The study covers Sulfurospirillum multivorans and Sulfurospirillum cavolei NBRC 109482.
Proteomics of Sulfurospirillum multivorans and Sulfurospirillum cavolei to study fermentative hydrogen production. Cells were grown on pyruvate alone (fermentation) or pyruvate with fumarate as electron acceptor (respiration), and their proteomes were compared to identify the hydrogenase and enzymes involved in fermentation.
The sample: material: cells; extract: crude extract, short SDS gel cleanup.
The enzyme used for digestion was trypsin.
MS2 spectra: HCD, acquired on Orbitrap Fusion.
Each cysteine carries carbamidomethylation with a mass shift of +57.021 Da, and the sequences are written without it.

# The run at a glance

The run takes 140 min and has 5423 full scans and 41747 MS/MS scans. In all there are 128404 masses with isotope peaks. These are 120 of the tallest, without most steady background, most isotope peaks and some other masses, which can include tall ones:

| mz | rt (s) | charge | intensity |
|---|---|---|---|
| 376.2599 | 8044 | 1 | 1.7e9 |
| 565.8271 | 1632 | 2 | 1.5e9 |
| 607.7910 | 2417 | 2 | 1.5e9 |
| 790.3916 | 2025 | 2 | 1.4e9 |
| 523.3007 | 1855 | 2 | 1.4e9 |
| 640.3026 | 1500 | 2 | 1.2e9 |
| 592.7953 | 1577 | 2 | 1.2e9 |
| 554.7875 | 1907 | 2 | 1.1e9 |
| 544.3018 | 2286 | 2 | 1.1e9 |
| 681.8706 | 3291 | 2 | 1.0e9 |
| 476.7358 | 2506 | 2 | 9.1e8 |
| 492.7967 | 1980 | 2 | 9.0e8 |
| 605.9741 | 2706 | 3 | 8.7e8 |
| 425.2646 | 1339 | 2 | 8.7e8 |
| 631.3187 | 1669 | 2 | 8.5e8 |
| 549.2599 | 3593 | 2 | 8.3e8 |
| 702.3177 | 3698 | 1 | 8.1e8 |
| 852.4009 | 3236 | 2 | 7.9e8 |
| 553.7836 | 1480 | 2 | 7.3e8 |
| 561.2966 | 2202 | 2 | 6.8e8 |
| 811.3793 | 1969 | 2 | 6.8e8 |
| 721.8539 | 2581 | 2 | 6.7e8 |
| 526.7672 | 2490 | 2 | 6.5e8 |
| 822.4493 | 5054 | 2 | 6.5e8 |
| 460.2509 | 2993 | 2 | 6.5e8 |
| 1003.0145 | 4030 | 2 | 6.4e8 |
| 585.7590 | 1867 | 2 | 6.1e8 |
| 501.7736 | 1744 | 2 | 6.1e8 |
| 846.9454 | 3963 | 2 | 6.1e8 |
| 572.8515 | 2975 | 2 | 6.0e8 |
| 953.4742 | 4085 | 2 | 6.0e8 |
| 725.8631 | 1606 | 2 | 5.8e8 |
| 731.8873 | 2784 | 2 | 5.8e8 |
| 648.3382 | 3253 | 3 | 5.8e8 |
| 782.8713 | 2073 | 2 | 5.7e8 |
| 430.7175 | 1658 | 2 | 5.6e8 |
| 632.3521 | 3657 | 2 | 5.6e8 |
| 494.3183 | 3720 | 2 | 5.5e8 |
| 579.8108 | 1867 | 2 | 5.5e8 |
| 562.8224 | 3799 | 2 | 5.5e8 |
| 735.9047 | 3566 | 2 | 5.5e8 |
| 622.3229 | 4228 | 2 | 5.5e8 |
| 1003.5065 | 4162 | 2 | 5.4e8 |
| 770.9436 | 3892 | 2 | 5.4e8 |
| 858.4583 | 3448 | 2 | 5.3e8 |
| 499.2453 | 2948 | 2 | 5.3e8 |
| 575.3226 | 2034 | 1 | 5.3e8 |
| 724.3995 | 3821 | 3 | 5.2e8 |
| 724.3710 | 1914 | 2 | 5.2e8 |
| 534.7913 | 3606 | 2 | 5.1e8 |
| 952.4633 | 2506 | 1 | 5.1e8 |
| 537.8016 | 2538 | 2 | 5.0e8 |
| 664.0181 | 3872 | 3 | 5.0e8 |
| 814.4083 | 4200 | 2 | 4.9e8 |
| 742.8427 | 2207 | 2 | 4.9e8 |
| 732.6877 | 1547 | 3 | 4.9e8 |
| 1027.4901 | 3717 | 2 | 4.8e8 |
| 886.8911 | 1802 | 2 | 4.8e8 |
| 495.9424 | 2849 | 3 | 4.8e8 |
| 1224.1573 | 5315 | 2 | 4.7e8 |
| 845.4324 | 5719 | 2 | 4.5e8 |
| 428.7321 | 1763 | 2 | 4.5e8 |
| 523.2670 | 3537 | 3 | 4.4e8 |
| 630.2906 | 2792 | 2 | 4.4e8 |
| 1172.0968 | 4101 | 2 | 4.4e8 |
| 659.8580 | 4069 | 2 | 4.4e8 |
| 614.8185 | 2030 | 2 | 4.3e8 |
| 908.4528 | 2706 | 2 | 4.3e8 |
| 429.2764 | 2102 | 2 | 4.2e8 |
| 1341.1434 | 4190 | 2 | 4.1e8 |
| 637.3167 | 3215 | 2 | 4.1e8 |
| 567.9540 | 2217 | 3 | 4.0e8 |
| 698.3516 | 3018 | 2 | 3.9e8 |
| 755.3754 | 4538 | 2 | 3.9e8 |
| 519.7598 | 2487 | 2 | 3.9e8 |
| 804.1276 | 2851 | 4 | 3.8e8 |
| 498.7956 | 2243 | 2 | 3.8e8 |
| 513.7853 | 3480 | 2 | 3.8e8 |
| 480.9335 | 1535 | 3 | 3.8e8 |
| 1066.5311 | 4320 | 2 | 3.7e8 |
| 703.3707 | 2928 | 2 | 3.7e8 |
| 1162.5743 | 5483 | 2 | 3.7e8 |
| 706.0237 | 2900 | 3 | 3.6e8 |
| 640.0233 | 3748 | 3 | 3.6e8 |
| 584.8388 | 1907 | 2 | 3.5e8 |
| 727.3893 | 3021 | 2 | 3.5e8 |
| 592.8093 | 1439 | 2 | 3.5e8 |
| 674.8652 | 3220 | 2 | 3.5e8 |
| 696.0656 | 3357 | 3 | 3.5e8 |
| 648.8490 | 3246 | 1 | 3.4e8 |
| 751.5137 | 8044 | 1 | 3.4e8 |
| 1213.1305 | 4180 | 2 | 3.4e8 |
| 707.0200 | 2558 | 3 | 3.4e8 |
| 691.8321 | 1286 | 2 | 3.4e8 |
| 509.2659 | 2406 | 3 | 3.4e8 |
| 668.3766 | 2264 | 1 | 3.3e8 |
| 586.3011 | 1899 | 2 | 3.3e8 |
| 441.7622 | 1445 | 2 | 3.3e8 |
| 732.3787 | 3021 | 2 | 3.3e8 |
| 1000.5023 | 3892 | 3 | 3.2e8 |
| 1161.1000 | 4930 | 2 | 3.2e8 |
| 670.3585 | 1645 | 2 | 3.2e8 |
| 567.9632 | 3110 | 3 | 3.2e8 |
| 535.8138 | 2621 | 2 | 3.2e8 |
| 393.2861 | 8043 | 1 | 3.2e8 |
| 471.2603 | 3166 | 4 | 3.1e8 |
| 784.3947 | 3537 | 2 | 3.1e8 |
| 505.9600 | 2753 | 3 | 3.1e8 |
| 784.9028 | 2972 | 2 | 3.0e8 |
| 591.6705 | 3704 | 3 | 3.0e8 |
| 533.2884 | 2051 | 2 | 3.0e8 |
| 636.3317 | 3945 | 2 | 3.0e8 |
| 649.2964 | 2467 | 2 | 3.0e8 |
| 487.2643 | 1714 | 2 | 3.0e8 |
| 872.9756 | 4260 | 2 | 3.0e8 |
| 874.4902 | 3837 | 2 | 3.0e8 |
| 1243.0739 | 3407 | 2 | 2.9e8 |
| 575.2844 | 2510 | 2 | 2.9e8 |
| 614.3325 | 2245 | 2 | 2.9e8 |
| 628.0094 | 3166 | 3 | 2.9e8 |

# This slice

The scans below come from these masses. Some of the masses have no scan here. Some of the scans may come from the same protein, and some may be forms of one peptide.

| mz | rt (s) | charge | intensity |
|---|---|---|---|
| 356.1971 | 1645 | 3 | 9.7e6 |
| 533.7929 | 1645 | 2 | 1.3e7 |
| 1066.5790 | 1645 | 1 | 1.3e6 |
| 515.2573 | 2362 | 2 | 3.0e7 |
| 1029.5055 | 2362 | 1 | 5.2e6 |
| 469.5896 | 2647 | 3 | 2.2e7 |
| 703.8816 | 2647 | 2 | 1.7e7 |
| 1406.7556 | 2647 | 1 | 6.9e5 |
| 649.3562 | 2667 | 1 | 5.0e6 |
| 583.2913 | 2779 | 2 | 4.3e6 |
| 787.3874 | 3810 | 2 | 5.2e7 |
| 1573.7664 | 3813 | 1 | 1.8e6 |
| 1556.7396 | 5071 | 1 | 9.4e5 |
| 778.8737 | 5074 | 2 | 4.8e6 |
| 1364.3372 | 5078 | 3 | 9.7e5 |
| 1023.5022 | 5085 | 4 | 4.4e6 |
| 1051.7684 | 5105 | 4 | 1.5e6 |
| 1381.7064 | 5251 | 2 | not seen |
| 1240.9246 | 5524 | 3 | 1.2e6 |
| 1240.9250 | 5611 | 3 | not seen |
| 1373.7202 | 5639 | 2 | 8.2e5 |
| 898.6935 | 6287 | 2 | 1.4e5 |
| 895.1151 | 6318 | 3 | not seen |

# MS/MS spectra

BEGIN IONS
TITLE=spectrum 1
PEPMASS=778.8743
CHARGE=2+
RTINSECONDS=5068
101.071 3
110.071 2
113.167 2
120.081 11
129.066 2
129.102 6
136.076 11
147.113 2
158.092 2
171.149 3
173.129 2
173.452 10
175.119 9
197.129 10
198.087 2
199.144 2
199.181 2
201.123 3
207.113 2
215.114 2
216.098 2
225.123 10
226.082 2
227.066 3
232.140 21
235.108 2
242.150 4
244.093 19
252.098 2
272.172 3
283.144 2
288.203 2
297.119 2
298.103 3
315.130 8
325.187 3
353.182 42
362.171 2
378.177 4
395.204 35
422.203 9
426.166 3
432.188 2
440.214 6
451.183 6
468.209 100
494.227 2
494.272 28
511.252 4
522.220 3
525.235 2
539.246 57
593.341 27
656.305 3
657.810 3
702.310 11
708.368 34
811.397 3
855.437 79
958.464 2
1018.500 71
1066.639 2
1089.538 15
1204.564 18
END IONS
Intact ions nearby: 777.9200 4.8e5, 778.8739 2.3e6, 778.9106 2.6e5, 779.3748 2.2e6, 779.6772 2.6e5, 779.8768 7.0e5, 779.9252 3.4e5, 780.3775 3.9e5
Best candidate: [Gln->pyro-Glu]-QLQDAYFDVVYGR [99%]
Assigned peaks: {"468.21": "b4+", "855.44": "y7+", "1018.50": "y8+", "539.25": "b5+", "353.18": "b3+", "395.20": "y3+", "708.37": "y6+", "494.27": "y4+", "593.34": "y5+", "232.14": "y2+", "244.09": "int(QD)", "1204.56": "y10+", "1089.54": "y9+", "120.08": "immonium F", "702.31": "b6+", "136.08": "immonium Y", "225.12": "b2+", "197.13": "a2+", "175.12": "y1+", "315.13": "int(QDA)", "440.21": "a4+", "451.18": "b4-NH3+", "378.18": "y3-NH3+", "511.25": "a5+", "242.15": "int(LQ)", "325.19": "a3+", "522.22": "b5-NH3+", "426.17": "int(YFD)", "657.81": "y11-H2O++", "101.07": "immonium Q", "171.15": "int(VV-CO)", "207.11": "b2-H2O+", "525.24": "int(YFDV)", "235.11": "int(AY)", "215.11": "y2-NH3+", "199.14": "int(VV)", "216.10": "int(QD-CO)", "158.09": "y1-NH3+", "362.17": "int(FDV)"}

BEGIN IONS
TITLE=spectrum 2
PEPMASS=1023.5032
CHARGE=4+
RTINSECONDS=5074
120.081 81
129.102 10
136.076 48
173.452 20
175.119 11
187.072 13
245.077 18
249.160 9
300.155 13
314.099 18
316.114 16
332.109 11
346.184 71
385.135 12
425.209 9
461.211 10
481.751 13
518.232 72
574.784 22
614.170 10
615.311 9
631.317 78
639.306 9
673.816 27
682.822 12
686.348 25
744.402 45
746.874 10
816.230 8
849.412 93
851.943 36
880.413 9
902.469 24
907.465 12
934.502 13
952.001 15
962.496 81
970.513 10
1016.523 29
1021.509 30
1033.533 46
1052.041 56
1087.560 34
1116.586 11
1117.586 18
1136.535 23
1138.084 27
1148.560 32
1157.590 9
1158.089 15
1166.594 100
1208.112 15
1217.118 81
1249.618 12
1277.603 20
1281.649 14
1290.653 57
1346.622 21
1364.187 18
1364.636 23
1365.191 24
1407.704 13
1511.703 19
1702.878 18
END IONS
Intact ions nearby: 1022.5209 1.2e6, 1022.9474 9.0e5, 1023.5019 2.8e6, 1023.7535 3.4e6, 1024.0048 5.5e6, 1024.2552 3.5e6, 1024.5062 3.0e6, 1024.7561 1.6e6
Best candidate: ITRDEAYIADESFFTGTAAEVTPIKDIDNYIIGDGNR [99%]
Assigned peaks: {"1166.59": "y22++", "849.41": "b7+", "120.08": "immonium F", "962.50": "b8+", "1217.12": "y23++", "631.32": "y6+", "518.23": "y5+", "346.18": "y3+", "1290.65": "y24++", "1052.04": "y19++", "136.08": "immonium Y", "1033.53": "b9+", "744.40": "y7+", "851.94": "y15++", "1087.56": "y20++", "1148.56": "b10+", "1021.51": "y9+", "1016.52": "y18++", "673.82": "b12-H2O++", "1138.08": "y21++", "686.35": "b6+", "902.47": "y16++", "1136.54": "y10+", "1364.64": "b12+", "574.78": "b10++", "1346.62": "b12-H2O+", "1277.60": "b11+", "1511.70": "b13+", "314.10": "int(DES-H2O)", "1702.88": "y15+", "245.08": "int(DE)", "1364.19": "b25++", "316.11": "int(DEA)", "952.00": "y17++", "1158.09": "y22-NH3++", "1208.11": "y23-H2O++", "1281.65": "y24-H2O++", "187.07": "int(AD)", "481.75": "b8++", "300.16": "int(IAD)", "1407.70": "y26++", "934.50": "a8+", "1249.62": "y11+", "682.82": "b12++", "907.47": "y8+", "175.12": "y1+", "332.11": "int(DES)", "746.87": "y13++", "461.21": "y4+", "639.31": "b11++", "425.21": "b7++", "880.41": "b15++", "615.31": "b5+", "1157.59": "y22-H2O++"}

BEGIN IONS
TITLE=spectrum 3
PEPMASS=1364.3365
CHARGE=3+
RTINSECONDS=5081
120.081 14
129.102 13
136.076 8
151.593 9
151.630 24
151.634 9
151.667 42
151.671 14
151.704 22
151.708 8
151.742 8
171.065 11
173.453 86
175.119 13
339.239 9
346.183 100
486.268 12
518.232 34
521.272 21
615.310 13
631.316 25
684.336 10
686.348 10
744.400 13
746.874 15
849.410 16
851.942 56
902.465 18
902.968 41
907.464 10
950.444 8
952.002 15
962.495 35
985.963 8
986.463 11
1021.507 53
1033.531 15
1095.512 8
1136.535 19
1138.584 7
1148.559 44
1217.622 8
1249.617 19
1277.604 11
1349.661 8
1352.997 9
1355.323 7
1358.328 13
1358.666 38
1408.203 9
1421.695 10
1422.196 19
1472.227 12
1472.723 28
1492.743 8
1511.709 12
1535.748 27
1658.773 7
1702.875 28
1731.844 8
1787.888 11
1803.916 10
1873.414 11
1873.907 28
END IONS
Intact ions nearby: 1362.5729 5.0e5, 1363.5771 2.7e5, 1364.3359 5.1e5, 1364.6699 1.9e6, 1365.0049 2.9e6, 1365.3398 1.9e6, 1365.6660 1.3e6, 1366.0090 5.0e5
Same neutral mass as scan 2, in a different charge state and at about the same time. Shared peaks include that scan's y9+, y10+, y11+, y13++, y15+, y15++, y16++ and y17++.
Best candidate: ITRDEAYIADESFFTGTAAEVTPIKDIDNYIIGDGNR [99%]
Assigned peaks: {"346.18": "y3+", "851.94": "y15++", "1021.51": "y9+", "1148.56": "b10+", "1358.67": "p-NH3+++", "962.50": "b8+", "518.23": "y5+", "1702.88": "y15+", "1873.91": "b34++ 13C", "1472.72": "y27++ 13C", "1535.75": "b28++", "631.32": "y6+", "1136.54": "y10+", "1422.20": "b26++ 13C", "1249.62": "y11+", "902.47": "y16++", "849.41": "b7+", "746.87": "y13++", "1033.53": "b9+", "952.00": "y17++", "120.08": "immonium F", "175.12": "y1+", "744.40": "y7+", "1358.33": "p-H2O+++", "615.31": "b5+", "1472.23": "y27++", "486.27": "b4+", "1511.71": "b13+", "1277.60": "b11+", "1873.41": "b34++", "986.46": "b18-H2O++ 13C", "1803.92": "y16+", "1421.70": "b26++", "686.35": "b6+", "907.46": "y8+", "339.24": "int(PIK)", "1492.74": "y13+", "950.44": "b17-H2O++", "136.08": "immonium Y", "985.96": "b18-H2O++", "1658.77": "b14+"}

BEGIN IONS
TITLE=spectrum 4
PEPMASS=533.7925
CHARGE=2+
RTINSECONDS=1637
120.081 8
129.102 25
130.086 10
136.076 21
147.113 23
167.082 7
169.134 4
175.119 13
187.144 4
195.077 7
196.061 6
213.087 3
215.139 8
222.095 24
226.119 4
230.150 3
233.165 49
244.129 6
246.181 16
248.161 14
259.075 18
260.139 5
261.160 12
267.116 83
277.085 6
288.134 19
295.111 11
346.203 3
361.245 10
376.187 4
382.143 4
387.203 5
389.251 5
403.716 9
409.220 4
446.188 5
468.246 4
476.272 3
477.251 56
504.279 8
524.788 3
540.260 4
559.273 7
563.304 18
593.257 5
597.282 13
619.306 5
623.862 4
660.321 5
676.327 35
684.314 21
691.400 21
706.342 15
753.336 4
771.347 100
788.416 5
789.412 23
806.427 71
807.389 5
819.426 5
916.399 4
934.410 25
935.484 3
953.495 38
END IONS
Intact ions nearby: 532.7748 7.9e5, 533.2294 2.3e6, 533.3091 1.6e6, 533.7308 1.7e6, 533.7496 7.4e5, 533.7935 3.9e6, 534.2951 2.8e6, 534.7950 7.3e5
Best candidate: IFDKSDITK [99%]
Assigned peaks: {"806.43": "y7+", "477.25": "y8++", "233.17": "a2+", "953.50": "y8+", "129.10": "y1-H2O+", "147.11": "y1+", "691.40": "y6+", "563.30": "y5+", "706.34": "b6+", "248.16": "y2+", "261.16": "b2+", "361.25": "y3+", "130.09": "y1-NH3+", "403.72": "y7++", "215.14": "int(IT)", "120.08": "immonium F", "504.28": "b4+", "244.13": "b4-NH3++", "788.42": "y7-H2O+", "819.43": "b7+", "446.19": "int(DKSD)", "376.19": "b3+", "187.14": "int(IT-CO)", "468.25": "y8-H2O++", "524.79": "p-H2O++", "476.27": "y4+", "346.20": "y6++", "230.15": "y2-H2O+", "935.48": "y8-H2O+"}

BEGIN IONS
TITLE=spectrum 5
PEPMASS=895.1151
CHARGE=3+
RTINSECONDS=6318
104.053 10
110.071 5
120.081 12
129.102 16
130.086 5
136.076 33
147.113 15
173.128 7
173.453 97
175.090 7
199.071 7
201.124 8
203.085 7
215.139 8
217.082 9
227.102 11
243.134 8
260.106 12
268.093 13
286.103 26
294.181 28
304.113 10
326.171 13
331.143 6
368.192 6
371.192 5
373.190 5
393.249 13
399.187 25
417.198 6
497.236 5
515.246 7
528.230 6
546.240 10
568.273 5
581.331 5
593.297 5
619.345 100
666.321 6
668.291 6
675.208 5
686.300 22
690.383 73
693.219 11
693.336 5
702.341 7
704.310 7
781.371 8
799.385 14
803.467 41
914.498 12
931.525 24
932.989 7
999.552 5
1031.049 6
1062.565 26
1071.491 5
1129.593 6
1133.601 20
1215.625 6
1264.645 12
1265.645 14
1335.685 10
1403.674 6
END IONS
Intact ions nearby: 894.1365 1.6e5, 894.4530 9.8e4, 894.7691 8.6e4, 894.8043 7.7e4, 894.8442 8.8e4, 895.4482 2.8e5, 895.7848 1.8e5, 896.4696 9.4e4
Best candidate: no confident match

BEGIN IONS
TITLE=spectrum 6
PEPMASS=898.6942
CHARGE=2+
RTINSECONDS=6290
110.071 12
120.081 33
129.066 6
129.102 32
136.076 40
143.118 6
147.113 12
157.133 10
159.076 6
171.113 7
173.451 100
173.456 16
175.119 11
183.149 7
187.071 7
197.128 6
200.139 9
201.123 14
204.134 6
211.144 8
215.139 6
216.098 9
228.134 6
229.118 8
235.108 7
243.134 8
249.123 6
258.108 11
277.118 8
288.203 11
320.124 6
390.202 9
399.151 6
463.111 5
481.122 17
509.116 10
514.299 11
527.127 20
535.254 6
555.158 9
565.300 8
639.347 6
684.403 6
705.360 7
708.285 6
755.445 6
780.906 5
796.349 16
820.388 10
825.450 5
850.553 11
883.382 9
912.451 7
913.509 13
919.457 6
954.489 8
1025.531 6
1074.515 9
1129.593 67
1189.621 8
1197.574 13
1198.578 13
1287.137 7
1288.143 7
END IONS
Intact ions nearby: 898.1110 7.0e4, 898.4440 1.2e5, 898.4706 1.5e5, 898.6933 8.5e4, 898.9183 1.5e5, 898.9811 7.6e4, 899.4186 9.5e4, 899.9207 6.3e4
Best candidate: unidentified

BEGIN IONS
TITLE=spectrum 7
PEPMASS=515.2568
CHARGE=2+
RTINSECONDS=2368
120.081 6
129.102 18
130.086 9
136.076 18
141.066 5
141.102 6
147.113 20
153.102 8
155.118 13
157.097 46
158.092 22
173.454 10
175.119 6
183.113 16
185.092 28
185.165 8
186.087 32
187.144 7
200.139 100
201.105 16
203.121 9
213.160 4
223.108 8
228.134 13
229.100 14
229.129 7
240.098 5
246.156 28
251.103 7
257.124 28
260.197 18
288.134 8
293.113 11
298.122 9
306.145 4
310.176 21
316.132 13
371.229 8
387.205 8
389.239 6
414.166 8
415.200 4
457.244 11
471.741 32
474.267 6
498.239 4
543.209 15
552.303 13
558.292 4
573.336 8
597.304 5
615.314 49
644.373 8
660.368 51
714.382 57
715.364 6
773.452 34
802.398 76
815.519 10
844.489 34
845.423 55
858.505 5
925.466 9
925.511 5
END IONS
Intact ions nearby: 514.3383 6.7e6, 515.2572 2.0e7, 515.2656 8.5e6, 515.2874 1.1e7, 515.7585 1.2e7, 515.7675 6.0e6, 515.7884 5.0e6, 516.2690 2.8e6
Best candidate: SPMVGTFYK [99%]
Assigned peaks: {"714.38": "y6+", "845.42": "y7+", "615.31": "y5+", "157.10": "a2+", "471.74": "y8++", "185.09": "b2+", "310.18": "y2+", "147.11": "y1+", "129.10": "y1-H2O+", "136.08": "immonium Y", "316.13": "b3+", "457.24": "y3+", "298.12": "b3-H2O+", "130.09": "y1-NH3+", "288.13": "a3+", "387.21": "a4+", "120.08": "immonium F", "597.30": "y5-H2O+", "558.29": "y4+", "306.15": "int(GTF)", "415.20": "b4+"}
Probable co-eluting peptide: NAAISVLDAR (2+, m/z 515.29): y1+ 175.12, b2+ 186.09, y2+ 246.16, b3+ 257.12, y4+ 474.27, y5+ 573.34, y6+ 660.37, y7+ 773.45, y8+ 844.49

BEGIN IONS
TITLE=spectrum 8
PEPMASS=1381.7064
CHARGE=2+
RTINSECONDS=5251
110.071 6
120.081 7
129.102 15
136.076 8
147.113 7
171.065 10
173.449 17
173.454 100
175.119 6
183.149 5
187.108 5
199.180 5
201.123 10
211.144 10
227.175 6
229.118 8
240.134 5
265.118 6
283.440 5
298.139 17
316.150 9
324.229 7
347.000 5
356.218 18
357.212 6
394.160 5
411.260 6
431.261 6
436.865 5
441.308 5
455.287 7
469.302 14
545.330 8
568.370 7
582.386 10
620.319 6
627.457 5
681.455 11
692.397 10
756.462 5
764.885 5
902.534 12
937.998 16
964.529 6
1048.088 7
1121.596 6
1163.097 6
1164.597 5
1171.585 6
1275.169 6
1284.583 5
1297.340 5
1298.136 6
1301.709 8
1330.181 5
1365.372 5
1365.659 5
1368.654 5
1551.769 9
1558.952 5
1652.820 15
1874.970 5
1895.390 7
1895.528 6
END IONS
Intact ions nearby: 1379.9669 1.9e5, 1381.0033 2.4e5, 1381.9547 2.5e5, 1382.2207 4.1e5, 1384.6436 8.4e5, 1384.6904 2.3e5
Best candidate: ILEILVEDGQPVEYDM[Oxidation]PIFAVEKV [90%]
Assigned peaks: {"356.22": "b3+", "1652.82": "y14+", "469.30": "b4+", "902.53": "y8+", "681.46": "b6+", "582.39": "b5+", "692.40": "y6+", "545.33": "y5+", "136.08": "immonium Y", "455.29": "int(EILV)", "120.08": "immonium F", "227.18": "b2+", "357.21": "y3-H2O+", "964.53": "b9-H2O+", "199.18": "a2+", "1164.60": "y10+", "441.31": "a4+"}

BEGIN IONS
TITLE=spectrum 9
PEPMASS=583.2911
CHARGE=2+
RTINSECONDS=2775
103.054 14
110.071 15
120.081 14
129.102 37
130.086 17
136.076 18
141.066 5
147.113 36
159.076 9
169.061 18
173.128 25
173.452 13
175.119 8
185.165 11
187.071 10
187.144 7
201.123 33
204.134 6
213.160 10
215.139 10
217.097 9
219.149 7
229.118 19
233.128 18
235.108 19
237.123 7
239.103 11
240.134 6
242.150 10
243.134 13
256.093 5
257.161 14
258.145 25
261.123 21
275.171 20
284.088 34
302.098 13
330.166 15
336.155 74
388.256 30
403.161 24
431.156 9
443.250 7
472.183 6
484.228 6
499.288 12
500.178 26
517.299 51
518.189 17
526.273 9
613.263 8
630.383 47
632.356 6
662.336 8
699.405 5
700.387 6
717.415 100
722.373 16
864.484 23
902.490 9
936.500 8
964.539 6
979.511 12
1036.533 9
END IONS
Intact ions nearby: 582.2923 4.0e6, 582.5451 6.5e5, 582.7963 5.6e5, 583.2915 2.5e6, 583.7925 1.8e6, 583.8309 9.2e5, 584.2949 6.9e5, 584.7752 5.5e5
Best candidate: EGDFSIELQK [99%]
Assigned peaks: {"717.42": "y6+", "517.30": "y4+", "630.38": "y5+", "129.10": "y1-H2O+", "147.11": "y1+", "284.09": "b3-H2O+", "201.12": "int(SI)", "388.26": "y3+", "173.13": "int(SI-CO)", "258.15": "y2-NH3+", "864.48": "y7+", "275.17": "y2+", "235.11": "int(FS)", "169.06": "b2-H2O+", "518.19": "b5-H2O+", "130.09": "y1-NH3+", "330.17": "int(SIE)", "120.08": "immonium F", "257.16": "y2-H2O+", "302.10": "b3+", "243.13": "int(IE)", "499.29": "y4-H2O+", "979.51": "y8+", "242.15": "int(LQ)", "187.07": "b2+", "215.14": "int(IE-CO)", "431.16": "b4-H2O+", "217.10": "int(FS-H2O)", "1036.53": "y9+", "159.08": "a2+", "443.25": "int(SIEL)", "700.39": "y6-NH3+", "699.41": "y6-H2O+"}

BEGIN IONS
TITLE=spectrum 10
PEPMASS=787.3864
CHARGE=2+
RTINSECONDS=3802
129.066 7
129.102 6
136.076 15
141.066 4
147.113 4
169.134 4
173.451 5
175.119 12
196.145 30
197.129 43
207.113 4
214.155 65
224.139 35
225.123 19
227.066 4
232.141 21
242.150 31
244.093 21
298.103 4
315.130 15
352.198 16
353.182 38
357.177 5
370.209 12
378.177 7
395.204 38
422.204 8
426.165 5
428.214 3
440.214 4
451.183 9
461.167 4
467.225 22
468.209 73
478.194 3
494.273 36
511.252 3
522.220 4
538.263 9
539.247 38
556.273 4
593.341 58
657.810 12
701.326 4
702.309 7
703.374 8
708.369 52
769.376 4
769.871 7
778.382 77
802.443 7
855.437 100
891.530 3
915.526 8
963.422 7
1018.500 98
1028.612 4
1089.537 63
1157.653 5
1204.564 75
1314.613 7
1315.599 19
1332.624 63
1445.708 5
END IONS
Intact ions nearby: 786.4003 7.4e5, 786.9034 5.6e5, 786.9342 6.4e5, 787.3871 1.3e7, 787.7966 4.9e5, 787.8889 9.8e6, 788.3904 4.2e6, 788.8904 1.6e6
Against scan 1, this peptide measures about 17.02 Da heavier. Shared peaks include scan 1's y3+, y4+, y5+, y6+, y7+, y8+, y9+ and y10+. Moved by the same mass: that scan's b2+ to 242.15, b3+ to 370.21, b5+ to 556.27.
Best candidate: QLQDAYFDVVYGR [99%]
Assigned peaks: {"855.44": "y7+", "1018.50": "y8+", "778.38": "p-H2O++", "1204.56": "y10+", "468.21": "b4-NH3+", "214.16": "a2+", "1089.54": "y9+", "1332.62": "y11+", "593.34": "y5+", "708.37": "y6+", "353.18": "b3-NH3+", "539.25": "b5-NH3+", "395.20": "y3+", "494.27": "y4+", "224.14": "b2-H2O+", "242.15": "b2+", "467.23": "b4-H2O+", "244.09": "int(QD)", "232.14": "y2+", "225.12": "b2-NH3+", "1315.60": "y11-NH3+", "352.20": "b3-H2O+", "136.08": "immonium Y", "315.13": "int(QDA)", "370.21": "b3+", "175.12": "y1+", "657.81": "y11-H2O++", "538.26": "b5-H2O+", "702.31": "b6-NH3+", "963.42": "b8-H2O+", "378.18": "y3-NH3+", "1314.61": "y11-H2O+", "357.18": "int(LQD)", "1445.71": "y12+", "426.17": "int(YFD)", "556.27": "b5+", "701.33": "b6-H2O+", "478.19": "int(QDAY)", "428.21": "int(LQDA)"}

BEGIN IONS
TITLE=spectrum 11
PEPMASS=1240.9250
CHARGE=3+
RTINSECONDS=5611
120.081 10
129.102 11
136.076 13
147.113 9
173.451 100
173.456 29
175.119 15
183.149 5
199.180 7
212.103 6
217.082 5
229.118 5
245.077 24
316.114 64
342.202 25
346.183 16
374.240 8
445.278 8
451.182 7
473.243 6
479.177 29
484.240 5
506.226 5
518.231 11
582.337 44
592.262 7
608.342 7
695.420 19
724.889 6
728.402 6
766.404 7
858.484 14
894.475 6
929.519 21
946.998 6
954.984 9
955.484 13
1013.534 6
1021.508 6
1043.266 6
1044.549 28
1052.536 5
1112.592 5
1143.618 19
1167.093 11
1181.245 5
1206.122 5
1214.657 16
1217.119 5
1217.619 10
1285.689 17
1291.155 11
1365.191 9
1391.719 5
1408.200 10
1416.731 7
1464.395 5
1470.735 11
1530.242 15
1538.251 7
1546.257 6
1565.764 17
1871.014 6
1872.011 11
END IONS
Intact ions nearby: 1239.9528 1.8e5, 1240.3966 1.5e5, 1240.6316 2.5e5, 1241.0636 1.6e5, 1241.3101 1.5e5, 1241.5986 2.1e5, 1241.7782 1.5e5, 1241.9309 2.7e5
Relative to scan 2, this peptide measures about 370.23 Da lighter. The peaks in common include that scan's y1+, y3+, y5+, y9+ and y23++. Moved by the same mass: scan 2's b5+ to 245.08 (b2+ here), b6+ to 316.11 (b3+ here), b7+ to 479.18 (b4+ here), b8+ to 592.26 (b5+ here).
Best candidate: DEAYIADESFFTGTAAEVTPIKDIDNYIIGDGNR [90%]
Assigned peaks: {"316.11": "b3+", "479.18": "b4+", "245.08": "b2+", "346.18": "y3+", "175.12": "y1+", "136.08": "immonium Y", "518.23": "y5+", "120.08": "immonium F", "1217.62": "y23++ 13C", "451.18": "a4+", "592.26": "b5+", "1021.51": "y9+", "217.08": "a2+", "506.23": "int(IDNY)", "1217.12": "y23++"}

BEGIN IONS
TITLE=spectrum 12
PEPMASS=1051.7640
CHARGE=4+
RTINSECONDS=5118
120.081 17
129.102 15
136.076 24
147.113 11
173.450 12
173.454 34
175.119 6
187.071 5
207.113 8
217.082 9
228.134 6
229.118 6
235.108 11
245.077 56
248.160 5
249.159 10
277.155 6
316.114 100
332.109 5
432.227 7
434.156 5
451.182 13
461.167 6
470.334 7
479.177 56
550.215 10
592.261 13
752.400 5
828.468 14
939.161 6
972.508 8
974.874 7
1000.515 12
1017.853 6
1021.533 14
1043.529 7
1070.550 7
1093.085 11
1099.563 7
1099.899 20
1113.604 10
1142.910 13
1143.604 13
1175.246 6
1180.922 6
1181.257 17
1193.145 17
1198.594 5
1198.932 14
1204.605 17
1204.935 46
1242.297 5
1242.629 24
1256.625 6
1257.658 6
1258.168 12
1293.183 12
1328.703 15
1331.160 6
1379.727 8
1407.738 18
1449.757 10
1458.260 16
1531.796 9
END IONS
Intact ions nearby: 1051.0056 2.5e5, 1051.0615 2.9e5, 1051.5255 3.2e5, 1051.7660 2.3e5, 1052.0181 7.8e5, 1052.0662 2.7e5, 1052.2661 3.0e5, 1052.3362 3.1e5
Best candidate: DEAYIADESFFTGTAAEVTPIKDIDNYIIGDGNRGPVTK at M+1 [99%]
Assigned peaks: {"316.11": "b3+", "245.08": "b2+", "479.18": "b4+", "1204.94": "y34+++ 13C", "1242.63": "y35+++ 13C", "136.08": "immonium Y", "1099.90": "y31+++ 13C", "1407.74": "y27++", "120.08": "immonium F", "1204.61": "y34+++", "1193.15": "y22++", "1181.26": "y33+++ 13C", "1458.26": "y28++", "129.10": "y1-H2O+", "1328.70": "y25++", "828.47": "y8+", "1021.53": "y29+++", "451.18": "a4+", "592.26": "b5+", "1143.60": "y21++", "1293.18": "y24++", "1258.17": "y23++ 13C", "1000.52": "y10+", "1093.09": "y20++", "235.11": "int(AY)", "147.11": "y1+", "1113.60": "y11+", "249.16": "int(YI-CO)", "1449.76": "y28-NH3++", "217.08": "a2+", "1531.80": "y29++", "972.51": "y28+++", "207.11": "int(AY-CO)", "1070.55": "y30+++", "1099.56": "y31+++", "277.16": "int(YI)", "1180.92": "y33+++", "1257.66": "y23++", "461.17": "b4-H2O+", "229.12": "int(EV)", "187.07": "int(AD)", "332.11": "int(DES)", "752.40": "y14++", "1242.30": "y35+++", "248.16": "y2+"}

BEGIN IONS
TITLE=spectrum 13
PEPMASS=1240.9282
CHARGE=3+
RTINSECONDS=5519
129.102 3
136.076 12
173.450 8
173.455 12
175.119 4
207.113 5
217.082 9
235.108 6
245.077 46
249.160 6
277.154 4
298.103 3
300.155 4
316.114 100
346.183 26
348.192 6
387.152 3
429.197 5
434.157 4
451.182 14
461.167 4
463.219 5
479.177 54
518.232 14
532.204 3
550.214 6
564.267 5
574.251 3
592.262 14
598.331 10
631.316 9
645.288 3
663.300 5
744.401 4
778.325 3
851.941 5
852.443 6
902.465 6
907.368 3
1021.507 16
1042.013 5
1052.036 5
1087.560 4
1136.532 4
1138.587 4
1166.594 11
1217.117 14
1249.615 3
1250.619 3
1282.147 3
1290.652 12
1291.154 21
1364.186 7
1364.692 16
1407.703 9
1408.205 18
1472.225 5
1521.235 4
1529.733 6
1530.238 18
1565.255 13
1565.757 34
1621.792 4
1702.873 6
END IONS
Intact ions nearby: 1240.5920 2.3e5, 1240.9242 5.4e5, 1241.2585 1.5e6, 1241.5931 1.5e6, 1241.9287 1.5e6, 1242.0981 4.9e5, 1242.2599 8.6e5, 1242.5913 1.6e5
Same precursor as scan 11, but 2 min earlier. The peaks in common include that scan's b3+, b4+, b5+, y1+, y3+, y5+, y9+ and y23++.
Best candidate: DEAYIADESFFTGTAAEVTPIKDIDNYIIGDGNR [99%]
Assigned peaks: {"316.11": "b3+", "479.18": "b4+", "245.08": "b2+", "1565.76": "y29++ 13C", "346.18": "y3+", "1291.15": "y24++ 13C", "1530.24": "y28++ 13C", "1408.21": "y26++ 13C", "1021.51": "y9+", "1364.69": "y25++ 13C", "1217.12": "y23++", "518.23": "y5+", "592.26": "b5+", "451.18": "a4+", "1565.26": "y29++", "1290.65": "y24++", "136.08": "immonium Y", "1166.59": "y22++", "1407.70": "y26++", "631.32": "y6+", "217.08": "a2+", "1364.19": "y25++", "902.47": "y16++", "235.11": "int(AY)", "1529.73": "y28++", "249.16": "int(YI-CO)", "348.19": "int(AYI)", "1702.87": "y15+", "852.44": "y15++ 13C", "663.30": "b6+", "564.27": "a5+", "1472.23": "y27++", "207.11": "int(AY-CO)", "463.22": "int(YIAD)", "1052.04": "y19++", "429.20": "int(IADE)", "851.94": "y15++", "461.17": "b4-H2O+", "1621.79": "y30++", "277.15": "int(YI)", "1087.56": "y20++", "175.12": "y1+", "300.16": "int(IAD)", "744.40": "y7+", "1136.53": "y10+", "1521.24": "y28-NH3++", "1250.62": "y11+ 13C", "907.37": "b8+", "645.29": "b6-H2O+", "1282.15": "y24-NH3++", "1249.62": "y11+", "574.25": "b5-H2O+", "298.10": "b3-H2O+", "778.33": "b7+"}

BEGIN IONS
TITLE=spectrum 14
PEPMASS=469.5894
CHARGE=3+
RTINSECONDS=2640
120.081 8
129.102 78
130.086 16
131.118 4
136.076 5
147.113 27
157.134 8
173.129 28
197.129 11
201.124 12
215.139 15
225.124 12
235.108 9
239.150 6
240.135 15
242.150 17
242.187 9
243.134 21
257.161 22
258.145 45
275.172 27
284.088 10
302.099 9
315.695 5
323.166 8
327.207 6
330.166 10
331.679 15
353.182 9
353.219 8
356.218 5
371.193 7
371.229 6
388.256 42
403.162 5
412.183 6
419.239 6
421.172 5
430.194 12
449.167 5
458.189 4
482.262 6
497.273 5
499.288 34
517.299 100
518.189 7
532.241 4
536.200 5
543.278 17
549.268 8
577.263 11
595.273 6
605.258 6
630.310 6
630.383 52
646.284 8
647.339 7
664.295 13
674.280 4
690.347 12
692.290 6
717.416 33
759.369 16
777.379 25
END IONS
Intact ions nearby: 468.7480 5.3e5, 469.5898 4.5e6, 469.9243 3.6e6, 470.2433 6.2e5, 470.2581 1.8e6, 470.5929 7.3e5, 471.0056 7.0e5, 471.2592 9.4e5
Against scan 9, the neutral mass is about 241.18 Da heavier. Shared peaks include that scan's y1+, y2+, y3+, y4+, y5+ and y6+. Moved by the same mass: that scan's b3+ to 543.28 (b5+ here).
Best candidate: IKEGDFSIELQK [99%]
Assigned peaks: {"517.30": "y4+", "129.10": "y1-H2O+", "630.38": "y5+", "258.15": "y2-NH3+", "388.26": "y3+", "499.29": "y4-H2O+", "717.42": "y6+", "173.13": "int(SI-CO)", "147.11": "y1+", "275.17": "y2+", "777.38": "b7+", "257.16": "y2-H2O+", "243.13": "int(IE)", "242.15": "int(LQ)", "543.28": "b5+", "130.09": "y1-NH3+", "759.37": "b7-H2O+", "215.14": "int(IE-CO)", "225.12": "int(IE-H2O)", "690.35": "b6+", "201.12": "int(SI)", "430.19": "int(KEGD)", "284.09": "int(EGD-H2O)", "330.17": "int(SIE)", "235.11": "int(FS)", "242.19": "b2+", "302.10": "int(EGD)", "353.18": "int(ELQ-H2O)", "120.08": "immonium F", "353.22": "b3-H2O+", "371.19": "int(ELQ)", "647.34": "y11++", "371.23": "b3+", "356.22": "int(IEL)", "315.70": "y5++", "449.17": "int(EGDF)"}

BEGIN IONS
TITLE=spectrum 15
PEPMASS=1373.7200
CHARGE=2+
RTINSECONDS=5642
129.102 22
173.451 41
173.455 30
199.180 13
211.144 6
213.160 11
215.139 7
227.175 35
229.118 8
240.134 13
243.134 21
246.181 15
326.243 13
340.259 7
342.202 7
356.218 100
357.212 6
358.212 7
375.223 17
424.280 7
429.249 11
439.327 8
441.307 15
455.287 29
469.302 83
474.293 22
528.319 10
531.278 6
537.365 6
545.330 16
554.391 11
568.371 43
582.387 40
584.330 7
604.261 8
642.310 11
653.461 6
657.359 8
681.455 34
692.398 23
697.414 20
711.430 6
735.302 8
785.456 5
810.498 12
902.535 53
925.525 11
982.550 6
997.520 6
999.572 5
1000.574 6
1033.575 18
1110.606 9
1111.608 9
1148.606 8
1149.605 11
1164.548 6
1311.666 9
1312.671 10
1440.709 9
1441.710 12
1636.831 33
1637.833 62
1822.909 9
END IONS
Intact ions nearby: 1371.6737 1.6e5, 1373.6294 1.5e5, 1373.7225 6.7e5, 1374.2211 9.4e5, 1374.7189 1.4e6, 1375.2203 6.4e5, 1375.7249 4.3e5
Against scan 8, the neutral mass is about 15.97 Da lighter. The peaks in common include scan 8's b2+, b3+, b4+, b5+, b6+, y5+, y6+ and y8+. Moved by the same mass: scan 8's y10+ to 1148.61, y14+ to 1636.83.
Best candidate: ILEILVEDGQPVEYDMPIFAVEKV [99%]
Assigned peaks: {"356.22": "b3+", "469.30": "b4+", "1637.83": "y14+ 13C", "902.54": "y8+", "582.39": "b5+", "227.18": "b2+", "681.46": "b6+", "1636.83": "y14+", "455.29": "int(EILV)", "692.40": "y6+", "474.29": "y4+", "243.13": "int(LE)", "1033.58": "y9+", "375.22": "y3+", "545.33": "y5+", "246.18": "y2+", "441.31": "a4+", "199.18": "a2+", "326.24": "int(ILV)", "810.50": "b7+", "1441.71": "y12+ 13C", "429.25": "int(PIFA)", "554.39": "a5+", "925.53": "b8+", "213.16": "int(LV)", "1149.61": "y10+ 13C", "1312.67": "y11+ 13C", "528.32": "int(PIFAV)", "1111.61": "b10+ 13C", "1440.71": "y12+", "1110.61": "b10+", "1311.67": "y11+", "657.36": "int(PIFAVE)", "735.30": "int(PVEYDM)", "604.26": "int(PVEYD)", "1148.61": "y10+", "229.12": "int(VE)", "342.20": "int(LVE)", "358.21": "int(PIF)", "215.14": "int(LE-CO)", "211.14": "int(PI)", "982.55": "b9+", "653.46": "a6+", "357.21": "y3-H2O+"}

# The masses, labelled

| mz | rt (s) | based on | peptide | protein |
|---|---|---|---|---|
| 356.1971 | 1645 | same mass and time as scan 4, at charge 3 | IFDKSDITK | accB |
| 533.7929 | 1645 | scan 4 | IFDKSDITK | accB |
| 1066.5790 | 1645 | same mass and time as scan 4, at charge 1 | IFDKSDITK | accB |
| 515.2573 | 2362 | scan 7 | SPMVGTFYK | accB |
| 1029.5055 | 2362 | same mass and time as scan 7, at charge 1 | SPMVGTFYK | accB |
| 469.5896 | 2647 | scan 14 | IKEGDFSIELQK | accB |
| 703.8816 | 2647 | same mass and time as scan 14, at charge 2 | IKEGDFSIELQK | accB |
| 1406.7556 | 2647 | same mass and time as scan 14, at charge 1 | IKEGDFSIELQK | accB |
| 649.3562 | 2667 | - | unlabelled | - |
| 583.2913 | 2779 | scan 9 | EGDFSIELQK | accB |
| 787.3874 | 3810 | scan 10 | QLQDAYFDVVYGR | ilvE |
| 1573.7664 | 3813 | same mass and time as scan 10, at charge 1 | QLQDAYFDVVYGR | ilvE |
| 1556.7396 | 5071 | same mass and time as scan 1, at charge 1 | [Gln->pyro-Glu]-QLQDAYFDVVYGR | ilvE |
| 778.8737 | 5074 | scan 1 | [Gln->pyro-Glu]-QLQDAYFDVVYGR | ilvE |
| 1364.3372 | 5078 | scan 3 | ITRDEAYIADESFFTGTAAEVTPIKDIDNYIIGDGNR | ilvE |
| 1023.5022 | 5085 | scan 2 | ITRDEAYIADESFFTGTAAEVTPIKDIDNYIIGDGNR | ilvE |
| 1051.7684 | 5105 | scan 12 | DEAYIADESFFTGTAAEVTPIKDIDNYIIGDGNRGPVTK at M+1 | ilvE |
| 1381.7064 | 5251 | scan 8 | ILEILVEDGQPVEYDM[Oxidation]PIFAVEKV | accB |
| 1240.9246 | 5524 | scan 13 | DEAYIADESFFTGTAAEVTPIKDIDNYIIGDGNR | ilvE |
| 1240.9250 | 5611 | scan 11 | DEAYIADESFFTGTAAEVTPIKDIDNYIIGDGNR | ilvE |
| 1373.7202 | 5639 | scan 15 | ILEILVEDGQPVEYDMPIFAVEKV | accB |
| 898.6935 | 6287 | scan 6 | unlabelled | - |
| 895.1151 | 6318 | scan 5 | unlabelled | - |

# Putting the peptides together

- Scans 1, 2, 3, 10, 11, 12 and 13: 4 peptides of Branched-chain-amino-acid aminotransferase (ilvE, A0AA86DX30). These scans cover residues 239-293 of its 304 residues.
- Scans 4, 7, 8, 9, 14 and 15: 5 peptides of Biotin carboxyl carrier protein of acetyl-CoA carboxylase (accB, A0AA86DZH4). These scans cover residues 12-20, 23-34, 83-91 and 133-156 of its 156 residues.